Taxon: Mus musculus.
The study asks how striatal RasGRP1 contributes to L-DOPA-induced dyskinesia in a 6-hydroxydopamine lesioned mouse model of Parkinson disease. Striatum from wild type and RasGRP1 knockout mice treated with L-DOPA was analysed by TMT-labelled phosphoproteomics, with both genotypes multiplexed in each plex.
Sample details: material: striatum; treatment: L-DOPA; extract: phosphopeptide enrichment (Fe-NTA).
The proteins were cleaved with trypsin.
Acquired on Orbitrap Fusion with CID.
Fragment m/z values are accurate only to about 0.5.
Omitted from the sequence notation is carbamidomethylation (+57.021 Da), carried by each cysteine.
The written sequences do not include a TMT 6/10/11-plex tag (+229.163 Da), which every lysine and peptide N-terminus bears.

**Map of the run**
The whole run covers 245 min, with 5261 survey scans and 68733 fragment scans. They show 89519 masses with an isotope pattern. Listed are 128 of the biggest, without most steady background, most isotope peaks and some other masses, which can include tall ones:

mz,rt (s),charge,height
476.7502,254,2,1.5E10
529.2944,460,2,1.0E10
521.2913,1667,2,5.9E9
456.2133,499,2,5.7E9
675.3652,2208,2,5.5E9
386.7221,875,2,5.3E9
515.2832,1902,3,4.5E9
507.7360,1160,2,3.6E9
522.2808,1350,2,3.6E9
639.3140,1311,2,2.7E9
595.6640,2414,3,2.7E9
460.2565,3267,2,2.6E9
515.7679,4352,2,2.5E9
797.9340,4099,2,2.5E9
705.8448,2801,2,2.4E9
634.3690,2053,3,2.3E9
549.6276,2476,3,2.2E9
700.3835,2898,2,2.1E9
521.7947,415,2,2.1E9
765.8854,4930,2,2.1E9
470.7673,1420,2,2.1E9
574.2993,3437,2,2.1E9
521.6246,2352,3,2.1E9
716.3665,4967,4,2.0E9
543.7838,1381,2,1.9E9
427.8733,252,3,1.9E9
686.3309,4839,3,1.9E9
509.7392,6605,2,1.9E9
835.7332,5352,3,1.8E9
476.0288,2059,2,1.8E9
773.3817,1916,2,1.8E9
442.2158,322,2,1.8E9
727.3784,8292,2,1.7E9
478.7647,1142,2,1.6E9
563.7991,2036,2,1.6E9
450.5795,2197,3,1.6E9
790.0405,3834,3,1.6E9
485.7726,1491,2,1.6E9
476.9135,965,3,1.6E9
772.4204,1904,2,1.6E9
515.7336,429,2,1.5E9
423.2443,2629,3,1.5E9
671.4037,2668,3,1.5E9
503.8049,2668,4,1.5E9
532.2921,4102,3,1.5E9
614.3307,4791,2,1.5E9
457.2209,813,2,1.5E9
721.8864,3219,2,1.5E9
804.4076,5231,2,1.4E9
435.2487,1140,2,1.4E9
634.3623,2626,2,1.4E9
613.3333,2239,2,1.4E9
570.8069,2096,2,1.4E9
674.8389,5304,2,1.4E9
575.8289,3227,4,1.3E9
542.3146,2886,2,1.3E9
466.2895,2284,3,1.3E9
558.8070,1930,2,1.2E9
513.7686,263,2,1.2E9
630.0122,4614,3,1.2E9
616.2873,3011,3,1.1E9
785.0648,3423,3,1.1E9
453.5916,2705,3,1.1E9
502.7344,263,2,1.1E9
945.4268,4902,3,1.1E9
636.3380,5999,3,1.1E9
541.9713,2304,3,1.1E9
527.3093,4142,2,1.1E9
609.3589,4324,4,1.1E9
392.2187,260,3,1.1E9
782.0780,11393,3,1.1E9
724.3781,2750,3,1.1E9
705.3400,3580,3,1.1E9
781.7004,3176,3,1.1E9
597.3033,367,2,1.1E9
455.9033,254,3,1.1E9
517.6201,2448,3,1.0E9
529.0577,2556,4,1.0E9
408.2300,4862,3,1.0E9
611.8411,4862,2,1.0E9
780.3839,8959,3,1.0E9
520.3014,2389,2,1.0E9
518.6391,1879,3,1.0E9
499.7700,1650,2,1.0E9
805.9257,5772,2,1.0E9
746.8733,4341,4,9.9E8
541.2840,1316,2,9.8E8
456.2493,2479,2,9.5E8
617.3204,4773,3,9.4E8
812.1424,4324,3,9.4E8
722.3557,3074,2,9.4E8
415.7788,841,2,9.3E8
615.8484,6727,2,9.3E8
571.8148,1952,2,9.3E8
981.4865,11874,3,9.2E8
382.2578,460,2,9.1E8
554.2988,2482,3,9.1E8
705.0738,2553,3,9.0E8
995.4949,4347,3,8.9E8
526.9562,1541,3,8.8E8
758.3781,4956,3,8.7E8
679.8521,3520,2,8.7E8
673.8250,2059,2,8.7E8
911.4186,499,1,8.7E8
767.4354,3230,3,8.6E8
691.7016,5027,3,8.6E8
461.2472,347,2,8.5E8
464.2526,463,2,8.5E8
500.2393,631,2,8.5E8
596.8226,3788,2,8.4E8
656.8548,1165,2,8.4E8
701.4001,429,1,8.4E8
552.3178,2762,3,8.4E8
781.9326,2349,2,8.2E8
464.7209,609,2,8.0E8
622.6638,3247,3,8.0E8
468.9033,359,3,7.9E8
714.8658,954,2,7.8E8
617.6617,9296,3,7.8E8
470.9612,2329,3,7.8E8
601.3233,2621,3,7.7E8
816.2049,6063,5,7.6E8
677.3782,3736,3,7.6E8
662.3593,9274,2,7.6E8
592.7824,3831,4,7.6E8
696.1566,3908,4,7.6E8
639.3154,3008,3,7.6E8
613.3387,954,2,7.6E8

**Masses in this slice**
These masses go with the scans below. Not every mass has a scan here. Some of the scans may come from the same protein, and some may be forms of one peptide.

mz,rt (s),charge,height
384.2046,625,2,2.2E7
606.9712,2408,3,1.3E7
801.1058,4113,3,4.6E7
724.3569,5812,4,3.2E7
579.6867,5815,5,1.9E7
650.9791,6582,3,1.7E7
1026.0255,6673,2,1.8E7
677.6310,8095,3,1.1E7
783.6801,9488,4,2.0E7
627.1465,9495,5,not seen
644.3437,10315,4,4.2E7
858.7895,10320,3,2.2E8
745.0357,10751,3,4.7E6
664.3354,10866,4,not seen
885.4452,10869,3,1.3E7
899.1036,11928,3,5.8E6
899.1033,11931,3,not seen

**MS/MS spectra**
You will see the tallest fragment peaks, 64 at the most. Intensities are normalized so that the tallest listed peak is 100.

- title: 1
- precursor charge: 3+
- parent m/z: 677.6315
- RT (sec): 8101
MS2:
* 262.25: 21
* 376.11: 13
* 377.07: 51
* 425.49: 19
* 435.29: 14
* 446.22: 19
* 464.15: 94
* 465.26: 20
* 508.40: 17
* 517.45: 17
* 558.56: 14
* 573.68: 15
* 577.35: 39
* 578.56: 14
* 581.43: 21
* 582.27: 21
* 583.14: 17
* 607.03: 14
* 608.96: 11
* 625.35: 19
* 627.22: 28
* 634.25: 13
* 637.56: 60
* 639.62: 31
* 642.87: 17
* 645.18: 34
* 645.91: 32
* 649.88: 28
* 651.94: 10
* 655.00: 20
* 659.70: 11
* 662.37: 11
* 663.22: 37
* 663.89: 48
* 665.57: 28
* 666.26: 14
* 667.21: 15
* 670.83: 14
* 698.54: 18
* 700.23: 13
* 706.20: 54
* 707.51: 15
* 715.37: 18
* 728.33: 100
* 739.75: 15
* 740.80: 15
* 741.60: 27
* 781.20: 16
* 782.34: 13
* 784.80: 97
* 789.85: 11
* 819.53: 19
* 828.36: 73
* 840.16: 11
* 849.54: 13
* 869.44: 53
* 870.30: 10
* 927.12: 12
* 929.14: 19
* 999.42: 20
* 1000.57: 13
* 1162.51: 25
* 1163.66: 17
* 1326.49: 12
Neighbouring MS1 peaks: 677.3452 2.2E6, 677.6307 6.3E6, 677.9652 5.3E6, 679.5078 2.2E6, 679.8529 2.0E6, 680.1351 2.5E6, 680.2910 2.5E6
Top candidate: ST(+79.97)ELGSDYYELSDSR
Estimated probability: 35%
Not ruled out: S(+79.97)TELGSDYYELSDSR (35%); STELGS(+79.97)DYYELSDSR (20%); STELGSDY(+79.97)YELSDSR (5%)
Fragment ions, taking the likeliest candidate: 262.25 -> y_2, 377.07 -> y_3, 464.15 -> y_4, 577.35 -> y_5, 706.20 -> y_6, 869.44 -> y_7, 435.29 -> y_7++, 627.22 -> b_3, 999.42 -> b_7, 1162.51 -> b_8, 663.22 -> b_9++, 784.80 -> b_11++, 929.14 -> b_14++, 446.22 -> y_4-H2O, 645.18 -> precursor-H3PO4+++, 465.26 -> y_4 13C, 870.30 -> y_7 13C, 1000.57 -> b_7 13C, 1163.66 -> b_8 13C

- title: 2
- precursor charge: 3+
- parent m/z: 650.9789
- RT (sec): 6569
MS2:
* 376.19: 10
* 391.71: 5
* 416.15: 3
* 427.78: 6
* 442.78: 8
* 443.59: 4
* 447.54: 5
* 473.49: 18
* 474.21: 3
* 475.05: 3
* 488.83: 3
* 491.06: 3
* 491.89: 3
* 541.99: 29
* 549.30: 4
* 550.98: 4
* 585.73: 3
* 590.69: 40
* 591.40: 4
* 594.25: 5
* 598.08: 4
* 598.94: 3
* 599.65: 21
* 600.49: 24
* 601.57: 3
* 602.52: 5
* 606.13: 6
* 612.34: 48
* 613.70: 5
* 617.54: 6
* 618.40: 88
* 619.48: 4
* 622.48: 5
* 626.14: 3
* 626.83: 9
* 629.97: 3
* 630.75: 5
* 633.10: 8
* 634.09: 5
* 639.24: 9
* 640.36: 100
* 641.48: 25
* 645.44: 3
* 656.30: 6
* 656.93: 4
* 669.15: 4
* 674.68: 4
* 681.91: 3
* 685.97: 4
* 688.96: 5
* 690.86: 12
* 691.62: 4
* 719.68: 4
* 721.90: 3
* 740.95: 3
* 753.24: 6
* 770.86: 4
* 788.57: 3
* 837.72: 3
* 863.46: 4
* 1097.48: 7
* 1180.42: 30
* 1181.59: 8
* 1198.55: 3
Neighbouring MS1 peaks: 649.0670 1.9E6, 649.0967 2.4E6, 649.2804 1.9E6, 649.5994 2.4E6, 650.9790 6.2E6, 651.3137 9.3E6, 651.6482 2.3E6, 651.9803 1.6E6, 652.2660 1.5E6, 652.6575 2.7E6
Top candidate: GS(+79.97)AQESLDTIS(+79.97)PK
Estimated probability: 75%
Not ruled out: GSAQES(+79.97)LDTIS(+79.97)PK (25%)
Fragment ions, taking the likeliest candidate: 376.19 -> y_1, 473.49 -> y_2, 640.36 -> y_3, 541.99 -> y_7++, 1097.48 -> b_8, 1198.55 -> b_9, 599.65 -> b_9++, 442.78 -> b_7-H3PO4++, 1180.42 -> b_9-H2O, 550.98 -> b_9-H3PO4++, 590.69 -> b_9-H2O++, 690.86 -> b_11-H3PO4++, 618.40 -> precursor-H3PO4+++, 641.48 -> y_3 13C, 1181.59 -> b_9-H2O 13C

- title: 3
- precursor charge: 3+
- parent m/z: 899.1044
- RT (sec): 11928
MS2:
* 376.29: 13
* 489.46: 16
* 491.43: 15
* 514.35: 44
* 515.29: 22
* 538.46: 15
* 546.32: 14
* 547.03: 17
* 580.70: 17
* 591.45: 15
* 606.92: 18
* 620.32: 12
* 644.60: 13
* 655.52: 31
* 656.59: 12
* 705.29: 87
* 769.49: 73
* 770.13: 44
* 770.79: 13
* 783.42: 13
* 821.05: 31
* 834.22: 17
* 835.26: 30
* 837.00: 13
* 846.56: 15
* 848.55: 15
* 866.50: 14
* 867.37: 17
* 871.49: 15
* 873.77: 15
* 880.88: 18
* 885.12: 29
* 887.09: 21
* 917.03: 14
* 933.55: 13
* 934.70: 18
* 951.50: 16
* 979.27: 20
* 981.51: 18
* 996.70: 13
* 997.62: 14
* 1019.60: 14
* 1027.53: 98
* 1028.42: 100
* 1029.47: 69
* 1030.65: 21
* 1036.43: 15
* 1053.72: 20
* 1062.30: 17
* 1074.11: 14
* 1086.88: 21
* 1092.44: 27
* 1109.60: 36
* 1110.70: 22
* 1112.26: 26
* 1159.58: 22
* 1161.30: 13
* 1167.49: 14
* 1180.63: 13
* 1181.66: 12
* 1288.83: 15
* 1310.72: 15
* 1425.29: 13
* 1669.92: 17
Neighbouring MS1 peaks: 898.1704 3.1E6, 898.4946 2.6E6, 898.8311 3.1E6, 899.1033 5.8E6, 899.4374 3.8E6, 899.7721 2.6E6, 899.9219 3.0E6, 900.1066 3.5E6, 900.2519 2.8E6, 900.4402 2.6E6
Top candidate: LEGAGS(+79.97)ATIAEVEMPFYEDK
Estimated probability: 80%
Not ruled out: LEGAGSAT(+79.97)IAEVEMPFYEDK (15%)
Fragment ions, taking the likeliest candidate: 376.29 -> y_1, 491.43 -> y_2, 620.32 -> y_3, 783.42 -> y_4, 1027.53 -> y_6, 514.35 -> y_6++, 644.60 -> y_8++, 1109.60 -> b_9, 1180.63 -> b_10, 655.52 -> b_11++, 705.29 -> b_12++, 769.49 -> b_13++, 835.26 -> b_14++, 1310.72 -> b_12-H3PO4, 867.37 -> a_7, 866.50 -> precursor-H3PO4+++, 1110.70 -> b_9 13C

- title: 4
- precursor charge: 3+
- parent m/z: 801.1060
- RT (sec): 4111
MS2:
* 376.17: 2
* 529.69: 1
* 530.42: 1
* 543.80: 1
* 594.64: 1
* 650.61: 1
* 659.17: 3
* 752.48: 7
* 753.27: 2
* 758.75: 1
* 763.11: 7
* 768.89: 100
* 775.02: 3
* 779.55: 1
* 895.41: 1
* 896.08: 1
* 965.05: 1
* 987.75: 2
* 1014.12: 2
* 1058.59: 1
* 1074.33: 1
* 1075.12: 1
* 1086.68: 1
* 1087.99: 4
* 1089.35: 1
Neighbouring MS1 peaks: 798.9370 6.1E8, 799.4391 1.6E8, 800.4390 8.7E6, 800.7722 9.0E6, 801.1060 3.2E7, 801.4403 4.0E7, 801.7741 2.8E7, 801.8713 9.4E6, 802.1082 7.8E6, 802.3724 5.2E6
Top candidate: ESS(+79.97)KDEEPLKDK
Estimated probability: 50%
Not ruled out: ES(+79.97)SKDEEPLKDK (40%)
Fragment ions, taking the likeliest candidate: 659.17 -> y_7++, 987.75 -> b_5-H3PO4, 768.89 -> precursor-H3PO4+++

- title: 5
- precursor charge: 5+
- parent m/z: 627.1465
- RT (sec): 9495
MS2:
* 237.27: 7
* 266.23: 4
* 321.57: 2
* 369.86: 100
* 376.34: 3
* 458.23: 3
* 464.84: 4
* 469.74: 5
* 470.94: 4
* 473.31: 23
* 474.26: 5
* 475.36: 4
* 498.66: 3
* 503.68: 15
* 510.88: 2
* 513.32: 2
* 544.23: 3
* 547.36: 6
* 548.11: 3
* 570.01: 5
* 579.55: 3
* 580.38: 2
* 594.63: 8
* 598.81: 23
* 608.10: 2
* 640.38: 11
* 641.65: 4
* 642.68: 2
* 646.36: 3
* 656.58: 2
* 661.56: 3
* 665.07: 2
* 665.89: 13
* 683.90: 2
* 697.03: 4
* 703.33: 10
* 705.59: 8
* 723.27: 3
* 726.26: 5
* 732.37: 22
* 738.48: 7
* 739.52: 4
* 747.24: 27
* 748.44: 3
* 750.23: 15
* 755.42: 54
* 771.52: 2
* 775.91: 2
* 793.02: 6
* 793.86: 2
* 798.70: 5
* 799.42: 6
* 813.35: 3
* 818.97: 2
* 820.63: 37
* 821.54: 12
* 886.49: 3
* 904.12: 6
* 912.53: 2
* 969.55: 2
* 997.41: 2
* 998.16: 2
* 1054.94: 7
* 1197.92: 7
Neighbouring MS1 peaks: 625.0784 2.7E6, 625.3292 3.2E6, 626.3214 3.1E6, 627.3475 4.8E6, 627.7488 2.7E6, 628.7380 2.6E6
Top candidate: KQSTEPS(+79.97)IVMPSIGLSAEPPAPK
Estimated probability: 50%
Not ruled out: KQS(+79.97)TEPSIVMPSIGLSAEPPAPK (25%); KQST(+79.97)EPSIVMPSIGLSAEPPAPK (20%)
Fragment ions, taking the likeliest candidate: 376.34 -> y_1, 473.31 -> y_2, 544.23 -> y_3, 738.48 -> y_5, 369.86 -> y_5++, 598.81 -> y_10++, 747.24 -> y_13++, 705.59 -> b_8++, 820.63 -> b_10++, 474.26 -> y_2 13C, 739.52 -> y_5 13C

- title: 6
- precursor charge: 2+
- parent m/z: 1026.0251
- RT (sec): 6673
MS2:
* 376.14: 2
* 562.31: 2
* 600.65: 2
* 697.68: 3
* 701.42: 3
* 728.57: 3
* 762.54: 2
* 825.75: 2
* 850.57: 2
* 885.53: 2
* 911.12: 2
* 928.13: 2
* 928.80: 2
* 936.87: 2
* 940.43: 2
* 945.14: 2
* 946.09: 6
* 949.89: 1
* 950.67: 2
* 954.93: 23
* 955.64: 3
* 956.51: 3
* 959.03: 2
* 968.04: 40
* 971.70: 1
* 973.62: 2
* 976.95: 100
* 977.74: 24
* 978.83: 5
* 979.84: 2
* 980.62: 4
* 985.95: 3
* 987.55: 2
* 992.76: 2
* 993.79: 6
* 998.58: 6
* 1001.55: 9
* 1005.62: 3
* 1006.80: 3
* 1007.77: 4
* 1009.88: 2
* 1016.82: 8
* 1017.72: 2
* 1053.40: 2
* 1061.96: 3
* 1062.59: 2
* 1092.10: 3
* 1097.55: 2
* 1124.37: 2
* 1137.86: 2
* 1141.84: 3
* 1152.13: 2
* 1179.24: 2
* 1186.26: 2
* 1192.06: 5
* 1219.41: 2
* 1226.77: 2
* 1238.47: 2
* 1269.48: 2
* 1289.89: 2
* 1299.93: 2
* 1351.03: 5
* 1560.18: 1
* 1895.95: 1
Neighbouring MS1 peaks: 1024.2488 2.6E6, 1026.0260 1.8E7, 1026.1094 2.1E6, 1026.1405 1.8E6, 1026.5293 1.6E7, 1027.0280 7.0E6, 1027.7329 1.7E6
Top candidate: TGVIQTS(+79.97)TEQSFSK
Estimated probability: 25%
Not ruled out: TGVIQT(+79.97)STEQSFSK (20%); TGVIQTST(+79.97)EQSFSK (10%)
Fragment ions, taking the likeliest candidate: 697.68 -> y_4, 825.75 -> y_5, 954.93 -> y_6, 728.57 -> b_5, 1226.77 -> b_9, 976.95 -> precursor-H3PO4++, 1016.82 -> precursor-H2O++

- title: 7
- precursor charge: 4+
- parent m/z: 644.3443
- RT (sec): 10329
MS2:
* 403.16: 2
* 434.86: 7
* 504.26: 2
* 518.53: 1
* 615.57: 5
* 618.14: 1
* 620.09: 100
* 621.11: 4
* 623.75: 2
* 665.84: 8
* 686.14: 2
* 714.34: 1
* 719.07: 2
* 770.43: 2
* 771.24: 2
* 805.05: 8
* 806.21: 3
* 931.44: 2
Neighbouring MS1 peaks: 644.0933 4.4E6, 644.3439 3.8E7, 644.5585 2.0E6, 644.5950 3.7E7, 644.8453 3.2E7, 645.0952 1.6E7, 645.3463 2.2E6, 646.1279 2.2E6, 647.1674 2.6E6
Top candidate: KDEWGLAAPIS(+79.97)PGPLTPMR
Estimated probability: 90%
Fragment ions: 434.86 -> y_8++, 623.75 -> y_11++, 805.05 -> b_11-H3PO4++, 620.09 -> precursor-H3PO4++++

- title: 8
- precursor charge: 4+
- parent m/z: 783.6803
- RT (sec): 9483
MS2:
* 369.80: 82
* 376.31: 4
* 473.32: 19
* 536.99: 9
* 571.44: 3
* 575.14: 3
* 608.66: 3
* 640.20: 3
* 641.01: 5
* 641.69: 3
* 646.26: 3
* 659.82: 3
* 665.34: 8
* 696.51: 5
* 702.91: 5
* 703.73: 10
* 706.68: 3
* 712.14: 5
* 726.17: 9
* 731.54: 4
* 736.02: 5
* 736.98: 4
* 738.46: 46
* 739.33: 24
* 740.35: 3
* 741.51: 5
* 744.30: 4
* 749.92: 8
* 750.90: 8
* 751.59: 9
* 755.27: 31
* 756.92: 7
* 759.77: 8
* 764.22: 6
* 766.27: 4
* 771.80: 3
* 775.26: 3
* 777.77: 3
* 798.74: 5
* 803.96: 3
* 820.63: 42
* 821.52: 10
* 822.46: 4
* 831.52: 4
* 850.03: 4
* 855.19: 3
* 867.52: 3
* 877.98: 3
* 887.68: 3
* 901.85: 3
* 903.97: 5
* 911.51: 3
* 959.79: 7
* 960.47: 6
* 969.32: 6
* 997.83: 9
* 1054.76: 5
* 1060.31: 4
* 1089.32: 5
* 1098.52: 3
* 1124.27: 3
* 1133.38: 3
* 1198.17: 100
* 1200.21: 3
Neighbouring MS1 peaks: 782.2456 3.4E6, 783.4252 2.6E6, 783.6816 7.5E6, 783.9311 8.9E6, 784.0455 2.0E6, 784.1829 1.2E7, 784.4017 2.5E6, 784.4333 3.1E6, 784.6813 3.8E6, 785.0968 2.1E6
Top candidate: KQSTEPSIVMPS(+79.97)IGLSAEPPAPK
Estimated probability: 30%
Not ruled out: KQSTEPSIVMPSIGLS(+79.97)AEPPAPK (25%); KQSTEPS(+79.97)IVMPSIGLSAEPPAPK (20%); KQS(+79.97)TEPSIVMPSIGLSAEPPAPK (5%)
Fragment ions, taking the likeliest candidate: 376.31 -> y_1, 473.32 -> y_2, 738.46 -> y_5, 369.80 -> y_5++, 867.52 -> y_6, 997.83 -> b_14++, 739.33 -> y_5 13C

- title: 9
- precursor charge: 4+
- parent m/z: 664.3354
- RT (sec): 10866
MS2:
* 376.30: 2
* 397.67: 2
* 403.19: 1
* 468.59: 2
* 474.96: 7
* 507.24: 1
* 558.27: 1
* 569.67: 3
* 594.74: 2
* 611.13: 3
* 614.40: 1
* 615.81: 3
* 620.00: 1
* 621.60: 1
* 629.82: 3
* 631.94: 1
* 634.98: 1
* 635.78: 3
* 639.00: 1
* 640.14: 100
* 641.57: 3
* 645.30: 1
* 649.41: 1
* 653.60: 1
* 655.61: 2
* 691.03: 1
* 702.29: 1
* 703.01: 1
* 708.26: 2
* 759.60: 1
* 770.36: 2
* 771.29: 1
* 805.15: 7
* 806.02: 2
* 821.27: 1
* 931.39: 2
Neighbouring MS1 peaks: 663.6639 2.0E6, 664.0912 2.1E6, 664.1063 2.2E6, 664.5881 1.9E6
Top candidate: KDEWGLAAPIS(+79.97)PGPLT(+79.97)PMR
Estimated probability: 90%
Fragment ions: 474.96 -> y_8++, 629.82 -> b_7++, 805.15 -> b_11-H3PO4++, 640.14 -> precursor-H3PO4++++

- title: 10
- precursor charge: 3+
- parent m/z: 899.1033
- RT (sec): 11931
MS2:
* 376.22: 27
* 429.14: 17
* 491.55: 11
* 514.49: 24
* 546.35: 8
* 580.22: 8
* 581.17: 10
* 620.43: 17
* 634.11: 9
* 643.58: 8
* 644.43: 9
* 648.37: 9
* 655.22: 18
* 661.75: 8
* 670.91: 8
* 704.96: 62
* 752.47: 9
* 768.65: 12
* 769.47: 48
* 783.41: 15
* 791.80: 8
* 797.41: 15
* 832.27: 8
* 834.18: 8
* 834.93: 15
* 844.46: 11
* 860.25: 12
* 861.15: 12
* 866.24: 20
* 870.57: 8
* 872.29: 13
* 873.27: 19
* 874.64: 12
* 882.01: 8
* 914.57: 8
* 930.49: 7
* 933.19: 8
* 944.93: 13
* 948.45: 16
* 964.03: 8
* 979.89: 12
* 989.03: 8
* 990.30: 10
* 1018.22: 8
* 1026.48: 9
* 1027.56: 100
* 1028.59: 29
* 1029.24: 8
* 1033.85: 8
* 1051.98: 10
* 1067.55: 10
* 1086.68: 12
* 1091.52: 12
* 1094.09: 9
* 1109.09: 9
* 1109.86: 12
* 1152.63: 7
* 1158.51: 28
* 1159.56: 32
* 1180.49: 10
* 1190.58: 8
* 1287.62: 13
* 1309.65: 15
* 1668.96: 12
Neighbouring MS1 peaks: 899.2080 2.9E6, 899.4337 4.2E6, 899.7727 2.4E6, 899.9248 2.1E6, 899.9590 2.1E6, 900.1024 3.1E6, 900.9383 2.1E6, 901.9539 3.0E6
Top candidate: LEGAGS(+79.97)ATIAEVEMPFYEDK
Estimated probability: 85%
Not ruled out: LEGAGSAT(+79.97)IAEVEMPFYEDK (10%)
Fragment ions, taking the likeliest candidate: 376.22 -> y_1, 620.43 -> y_3, 783.41 -> y_4, 930.49 -> y_5, 1027.56 -> y_6, 514.49 -> y_6++, 1158.51 -> y_7, 580.22 -> y_7++, 1287.62 -> y_8, 644.43 -> y_8++, 1180.49 -> b_10, 1309.65 -> b_11, 704.96 -> b_12++, 769.47 -> b_13++, 797.41 -> b_7-H3PO4, 1091.52 -> b_9-H2O, 874.64 -> b_15-H2O++, 1094.09 -> b_18-H2O++, 834.93 -> b_14++ or b_15-H3PO4++, 1028.59 -> y_6 13C

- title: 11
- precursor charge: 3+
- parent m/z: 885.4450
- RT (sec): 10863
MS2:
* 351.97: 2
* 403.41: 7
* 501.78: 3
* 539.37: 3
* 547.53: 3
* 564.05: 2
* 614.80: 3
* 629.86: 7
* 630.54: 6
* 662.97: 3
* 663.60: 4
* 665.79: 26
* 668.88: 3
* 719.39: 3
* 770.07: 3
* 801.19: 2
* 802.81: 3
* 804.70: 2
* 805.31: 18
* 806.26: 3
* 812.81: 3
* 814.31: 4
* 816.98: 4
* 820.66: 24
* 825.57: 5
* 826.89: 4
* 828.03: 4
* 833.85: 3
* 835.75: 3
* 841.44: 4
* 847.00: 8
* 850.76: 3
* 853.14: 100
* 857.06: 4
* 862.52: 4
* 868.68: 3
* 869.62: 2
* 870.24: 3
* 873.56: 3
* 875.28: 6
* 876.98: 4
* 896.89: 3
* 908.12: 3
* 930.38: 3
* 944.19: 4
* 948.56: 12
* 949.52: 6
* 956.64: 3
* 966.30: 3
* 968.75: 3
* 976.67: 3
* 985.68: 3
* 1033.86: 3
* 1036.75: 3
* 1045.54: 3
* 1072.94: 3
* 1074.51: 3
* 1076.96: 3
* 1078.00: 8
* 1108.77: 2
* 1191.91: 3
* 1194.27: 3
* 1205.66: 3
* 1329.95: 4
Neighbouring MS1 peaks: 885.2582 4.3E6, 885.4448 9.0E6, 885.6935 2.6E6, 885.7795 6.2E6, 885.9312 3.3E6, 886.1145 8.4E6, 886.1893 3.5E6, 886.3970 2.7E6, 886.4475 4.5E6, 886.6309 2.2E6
Top candidate: KDEWGLAAPIS(+79.97)PGPLT(+79.97)PMR
Estimated probability: 99%
Fragment ions: 403.41 -> y_3, 948.56 -> y_8, 663.60 -> y_11++, 1329.95 -> b_8, 665.79 -> b_8++, 985.68 -> y_18-H3PO4++, 805.31 -> b_11-H3PO4++, 1078.00 -> b_16-H3PO4++, 1191.91 -> b_18-H3PO4++, 853.14 -> precursor-H3PO4+++, 949.52 -> y_8 13C

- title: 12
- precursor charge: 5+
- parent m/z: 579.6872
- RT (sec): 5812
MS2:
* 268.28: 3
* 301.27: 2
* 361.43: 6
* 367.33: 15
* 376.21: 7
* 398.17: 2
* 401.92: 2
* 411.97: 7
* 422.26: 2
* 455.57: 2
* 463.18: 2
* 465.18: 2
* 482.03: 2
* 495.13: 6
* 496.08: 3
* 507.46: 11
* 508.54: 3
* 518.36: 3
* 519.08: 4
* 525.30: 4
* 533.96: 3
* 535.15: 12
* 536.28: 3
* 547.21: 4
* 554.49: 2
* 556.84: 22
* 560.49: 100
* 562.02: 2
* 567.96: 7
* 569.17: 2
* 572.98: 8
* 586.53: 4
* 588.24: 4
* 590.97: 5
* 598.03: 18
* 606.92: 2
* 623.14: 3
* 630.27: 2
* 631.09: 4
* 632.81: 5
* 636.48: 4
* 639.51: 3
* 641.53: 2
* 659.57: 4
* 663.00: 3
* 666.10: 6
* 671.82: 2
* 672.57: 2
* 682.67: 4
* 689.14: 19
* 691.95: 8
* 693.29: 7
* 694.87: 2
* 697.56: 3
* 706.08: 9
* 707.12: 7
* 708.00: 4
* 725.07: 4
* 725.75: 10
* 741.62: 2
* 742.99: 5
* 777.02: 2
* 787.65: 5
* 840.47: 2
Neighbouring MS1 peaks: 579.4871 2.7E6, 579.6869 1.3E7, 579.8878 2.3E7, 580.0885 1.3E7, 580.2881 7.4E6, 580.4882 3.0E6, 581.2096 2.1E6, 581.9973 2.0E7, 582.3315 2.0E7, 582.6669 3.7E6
Top candidate: APHWTSASLTEAAAHPHS(+79.97)PEMK
Estimated probability: 99%
Fragment ions: 376.21 -> y_1, 507.46 -> y_2, 367.33 -> y_4++, 691.95 -> y_17+++, 725.75 -> y_18+++, 301.27 -> b_1, 398.17 -> b_2, 535.15 -> b_3, 706.08 -> b_11++, 560.49 -> precursor-H3PO4^5, 508.54 -> y_2 13C, 536.28 -> b_3 13C

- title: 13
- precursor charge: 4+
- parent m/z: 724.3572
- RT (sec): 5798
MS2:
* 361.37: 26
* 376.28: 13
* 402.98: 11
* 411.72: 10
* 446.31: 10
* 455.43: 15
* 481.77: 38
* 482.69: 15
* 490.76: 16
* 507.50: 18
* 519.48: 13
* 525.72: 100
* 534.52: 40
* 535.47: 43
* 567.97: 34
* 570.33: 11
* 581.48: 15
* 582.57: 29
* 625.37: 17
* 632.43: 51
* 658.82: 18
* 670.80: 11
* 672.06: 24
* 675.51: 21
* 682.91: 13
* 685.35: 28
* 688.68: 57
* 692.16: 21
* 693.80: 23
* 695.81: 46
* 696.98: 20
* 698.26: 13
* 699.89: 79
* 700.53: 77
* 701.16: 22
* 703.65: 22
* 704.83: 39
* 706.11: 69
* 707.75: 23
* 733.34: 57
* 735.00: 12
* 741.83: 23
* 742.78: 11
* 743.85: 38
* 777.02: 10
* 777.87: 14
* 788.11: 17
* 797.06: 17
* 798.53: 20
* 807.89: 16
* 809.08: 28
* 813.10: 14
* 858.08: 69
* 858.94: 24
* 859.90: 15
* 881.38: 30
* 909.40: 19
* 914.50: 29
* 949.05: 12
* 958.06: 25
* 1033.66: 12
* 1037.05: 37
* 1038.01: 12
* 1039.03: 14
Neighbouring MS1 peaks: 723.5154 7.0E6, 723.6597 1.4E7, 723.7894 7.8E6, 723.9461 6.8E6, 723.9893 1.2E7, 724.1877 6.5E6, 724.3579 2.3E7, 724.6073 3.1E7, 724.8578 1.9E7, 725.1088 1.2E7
The same neutral mass as scan 12, at another charge and at about the same time. Recurring here: scan 12's b_3, b_11++ and y_1.
Top candidate: APHWTSASLTEAAAHPHS(+79.97)PEMK
Estimated probability: 99%
Fragment ions: 376.28 -> y_1, 733.34 -> y_4, 567.97 -> y_7++, 858.08 -> y_13++, 914.50 -> y_14++, 958.06 -> y_15++, 1037.05 -> y_17++, 535.47 -> b_3, 361.37 -> b_4++, 411.72 -> b_5++, 909.40 -> b_6, 455.43 -> b_6++, 490.76 -> b_7++, 534.52 -> b_8++, 706.11 -> b_11++, 777.02 -> b_13++, 809.08 -> y_13-H3PO4++, 699.89 -> precursor-H3PO4++++

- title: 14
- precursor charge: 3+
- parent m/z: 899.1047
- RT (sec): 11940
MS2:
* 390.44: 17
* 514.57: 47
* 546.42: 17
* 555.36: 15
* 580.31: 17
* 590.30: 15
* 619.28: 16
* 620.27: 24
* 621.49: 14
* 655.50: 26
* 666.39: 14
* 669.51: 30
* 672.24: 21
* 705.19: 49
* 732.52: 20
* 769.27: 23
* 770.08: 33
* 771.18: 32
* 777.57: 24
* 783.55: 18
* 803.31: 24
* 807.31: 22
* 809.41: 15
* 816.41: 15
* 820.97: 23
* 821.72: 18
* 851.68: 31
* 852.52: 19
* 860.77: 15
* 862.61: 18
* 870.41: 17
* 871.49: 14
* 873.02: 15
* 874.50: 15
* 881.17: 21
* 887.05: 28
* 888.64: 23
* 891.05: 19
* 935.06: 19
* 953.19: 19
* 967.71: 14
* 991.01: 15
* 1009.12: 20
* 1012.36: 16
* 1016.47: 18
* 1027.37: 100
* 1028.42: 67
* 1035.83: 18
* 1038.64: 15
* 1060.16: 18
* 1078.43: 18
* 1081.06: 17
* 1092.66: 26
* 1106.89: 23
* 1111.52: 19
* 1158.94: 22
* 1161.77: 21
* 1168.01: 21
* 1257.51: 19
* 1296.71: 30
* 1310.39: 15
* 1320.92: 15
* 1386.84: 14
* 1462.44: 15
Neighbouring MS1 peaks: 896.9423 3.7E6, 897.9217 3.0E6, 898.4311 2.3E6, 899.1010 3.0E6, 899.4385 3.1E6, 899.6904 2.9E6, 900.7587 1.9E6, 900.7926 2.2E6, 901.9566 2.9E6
The same precursor as scan 10 and at about the same time. Recurring here: that scan's b_12++, b_13++, y_3, y_4, y_6 and y_6++.
Top candidate: LEGAGS(+79.97)ATIAEVEMPFYEDK
Estimated probability: 55%
Not ruled out: LEGAGSAT(+79.97)IAEVEMPFYEDK (35%)
Fragment ions, taking the likeliest candidate: 620.27 -> y_3, 783.55 -> y_4, 1027.37 -> y_6, 514.57 -> y_6++, 655.50 -> b_11++, 705.19 -> b_12++, 769.27 -> b_13++, 1038.64 -> b_17++, 874.50 -> b_15-H2O++, 1111.52 -> b_19-H3PO4++, 1028.42 -> y_6 13C

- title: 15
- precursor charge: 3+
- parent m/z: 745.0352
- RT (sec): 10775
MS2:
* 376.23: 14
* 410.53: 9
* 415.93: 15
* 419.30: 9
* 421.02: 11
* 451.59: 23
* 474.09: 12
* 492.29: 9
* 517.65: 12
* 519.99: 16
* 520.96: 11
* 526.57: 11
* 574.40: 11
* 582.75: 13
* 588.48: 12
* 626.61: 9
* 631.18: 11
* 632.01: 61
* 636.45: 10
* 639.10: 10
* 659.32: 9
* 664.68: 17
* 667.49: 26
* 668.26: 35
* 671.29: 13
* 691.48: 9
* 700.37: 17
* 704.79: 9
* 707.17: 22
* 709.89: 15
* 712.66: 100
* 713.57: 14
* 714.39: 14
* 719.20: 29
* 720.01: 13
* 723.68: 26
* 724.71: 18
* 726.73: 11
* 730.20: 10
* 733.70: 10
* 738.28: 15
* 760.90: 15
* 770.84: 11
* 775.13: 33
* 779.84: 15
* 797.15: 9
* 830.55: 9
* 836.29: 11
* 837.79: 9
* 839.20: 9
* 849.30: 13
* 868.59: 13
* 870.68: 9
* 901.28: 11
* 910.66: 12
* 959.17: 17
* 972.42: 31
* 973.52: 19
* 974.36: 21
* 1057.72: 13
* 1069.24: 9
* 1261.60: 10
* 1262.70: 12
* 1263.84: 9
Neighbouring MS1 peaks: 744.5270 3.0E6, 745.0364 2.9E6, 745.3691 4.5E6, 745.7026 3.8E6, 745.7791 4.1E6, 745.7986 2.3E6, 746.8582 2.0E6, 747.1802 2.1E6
Top candidate: DEWGLAAPIS(+79.97)PGPLTPM(+15.99)R
Estimated probability: 85%
Not ruled out: DEWGLAAPISPGPLT(+79.97)PM(+15.99)R (10%)
Fragment ions, taking the likeliest candidate: 419.30 -> y_3, 730.20 -> y_6, 526.57 -> y_9++, 1261.60 -> y_11, 474.09 -> b_2, 830.55 -> b_5, 901.28 -> b_6, 972.42 -> b_7, 626.61 -> b_10-H3PO4++, 712.66 -> precursor-H3PO4+++, 973.52 -> b_7 13C

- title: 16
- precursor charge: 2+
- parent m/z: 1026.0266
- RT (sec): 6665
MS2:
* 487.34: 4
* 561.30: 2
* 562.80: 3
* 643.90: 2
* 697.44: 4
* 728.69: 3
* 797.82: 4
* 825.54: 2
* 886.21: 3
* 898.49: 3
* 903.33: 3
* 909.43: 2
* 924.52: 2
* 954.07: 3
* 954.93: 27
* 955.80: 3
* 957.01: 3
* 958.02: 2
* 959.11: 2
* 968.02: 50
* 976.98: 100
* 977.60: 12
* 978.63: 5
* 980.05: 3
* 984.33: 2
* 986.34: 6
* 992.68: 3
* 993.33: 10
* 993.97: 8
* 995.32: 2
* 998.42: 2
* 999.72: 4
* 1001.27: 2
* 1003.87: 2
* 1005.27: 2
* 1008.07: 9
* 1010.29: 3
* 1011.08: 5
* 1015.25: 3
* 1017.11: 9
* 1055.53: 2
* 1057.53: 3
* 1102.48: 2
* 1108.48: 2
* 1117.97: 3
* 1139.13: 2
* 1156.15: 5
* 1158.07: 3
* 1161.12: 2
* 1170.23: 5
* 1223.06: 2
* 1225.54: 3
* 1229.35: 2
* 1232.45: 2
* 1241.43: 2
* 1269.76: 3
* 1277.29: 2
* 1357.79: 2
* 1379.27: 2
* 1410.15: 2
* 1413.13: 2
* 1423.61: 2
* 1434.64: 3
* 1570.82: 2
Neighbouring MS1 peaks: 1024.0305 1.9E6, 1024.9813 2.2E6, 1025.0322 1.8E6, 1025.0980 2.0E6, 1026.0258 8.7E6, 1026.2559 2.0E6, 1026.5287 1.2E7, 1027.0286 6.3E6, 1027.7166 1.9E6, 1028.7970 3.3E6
Top candidate: TGVIQT(+79.97)STEQSFSK
Estimated probability: 70%
Not ruled out: TGVIQTS(+79.97)TEQSFSK (30%)
Fragment ions, taking the likeliest candidate: 697.44 -> y_4, 825.54 -> y_5, 954.93 -> y_6, 1055.53 -> y_7, 487.34 -> b_3, 909.43 -> b_6, 1225.54 -> y_9-H3PO4, 1434.64 -> y_10-NH3, 898.49 -> b_7-H3PO4, 999.72 -> b_8-H3PO4, 1423.61 -> b_11-H2O, 1570.82 -> b_12-H2O, 976.98 -> precursor-H3PO4++, 1017.11 -> precursor-H2O++, 955.80 -> y_6 13C

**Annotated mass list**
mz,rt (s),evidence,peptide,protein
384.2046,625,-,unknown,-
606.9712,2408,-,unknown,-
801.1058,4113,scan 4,ESS(+79.97)KDEEPLKDK (site uncertain),Map2
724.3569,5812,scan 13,APHWTSASLTEAAAHPHS(+79.97)PEMK,Map2
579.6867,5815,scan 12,APHWTSASLTEAAAHPHS(+79.97)PEMK,Map2
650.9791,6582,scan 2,GS(+79.97)AQESLDTIS(+79.97)PK (site uncertain),Map2
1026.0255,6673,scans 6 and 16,TGVIQT(+79.97)STEQSFSK (site uncertain),Map2
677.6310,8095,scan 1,ST(+79.97)ELGSDYYELSDSR (site uncertain),Map2
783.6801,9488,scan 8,KQSTEPSIVMPS(+79.97)IGLSAEPPAPK (site uncertain),Map2
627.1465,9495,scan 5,KQSTEPS(+79.97)IVMPSIGLSAEPPAPK (site uncertain),Map2
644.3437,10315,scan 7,KDEWGLAAPIS(+79.97)PGPLTPMR,Map2
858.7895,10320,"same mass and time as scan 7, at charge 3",KDEWGLAAPIS(+79.97)PGPLTPMR,Map2
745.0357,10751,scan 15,DEWGLAAPIS(+79.97)PGPLTPM(+15.99)R (site uncertain),Map2
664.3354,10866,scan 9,KDEWGLAAPIS(+79.97)PGPLT(+79.97)PMR,Map2
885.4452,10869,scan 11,KDEWGLAAPIS(+79.97)PGPLT(+79.97)PMR,Map2
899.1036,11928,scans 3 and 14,LEGAGS(+79.97)ATIAEVEMPFYEDK (site uncertain),Map2
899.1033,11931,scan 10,LEGAGS(+79.97)ATIAEVEMPFYEDK (site uncertain),Map2

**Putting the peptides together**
- Scans 1, 2, 3, 4, 5, 7, 8, 9, 10, 11, 12, 13, 14, 15 and 16: 9 peptides of Microtubule-associated protein 2 (Map2, P20357). These scans cover residues 11-32, 236-258, 273-291, 363-374, 466-479, 545-564 and 583-610 of its 1828 residues. Scan 6 may belong here too.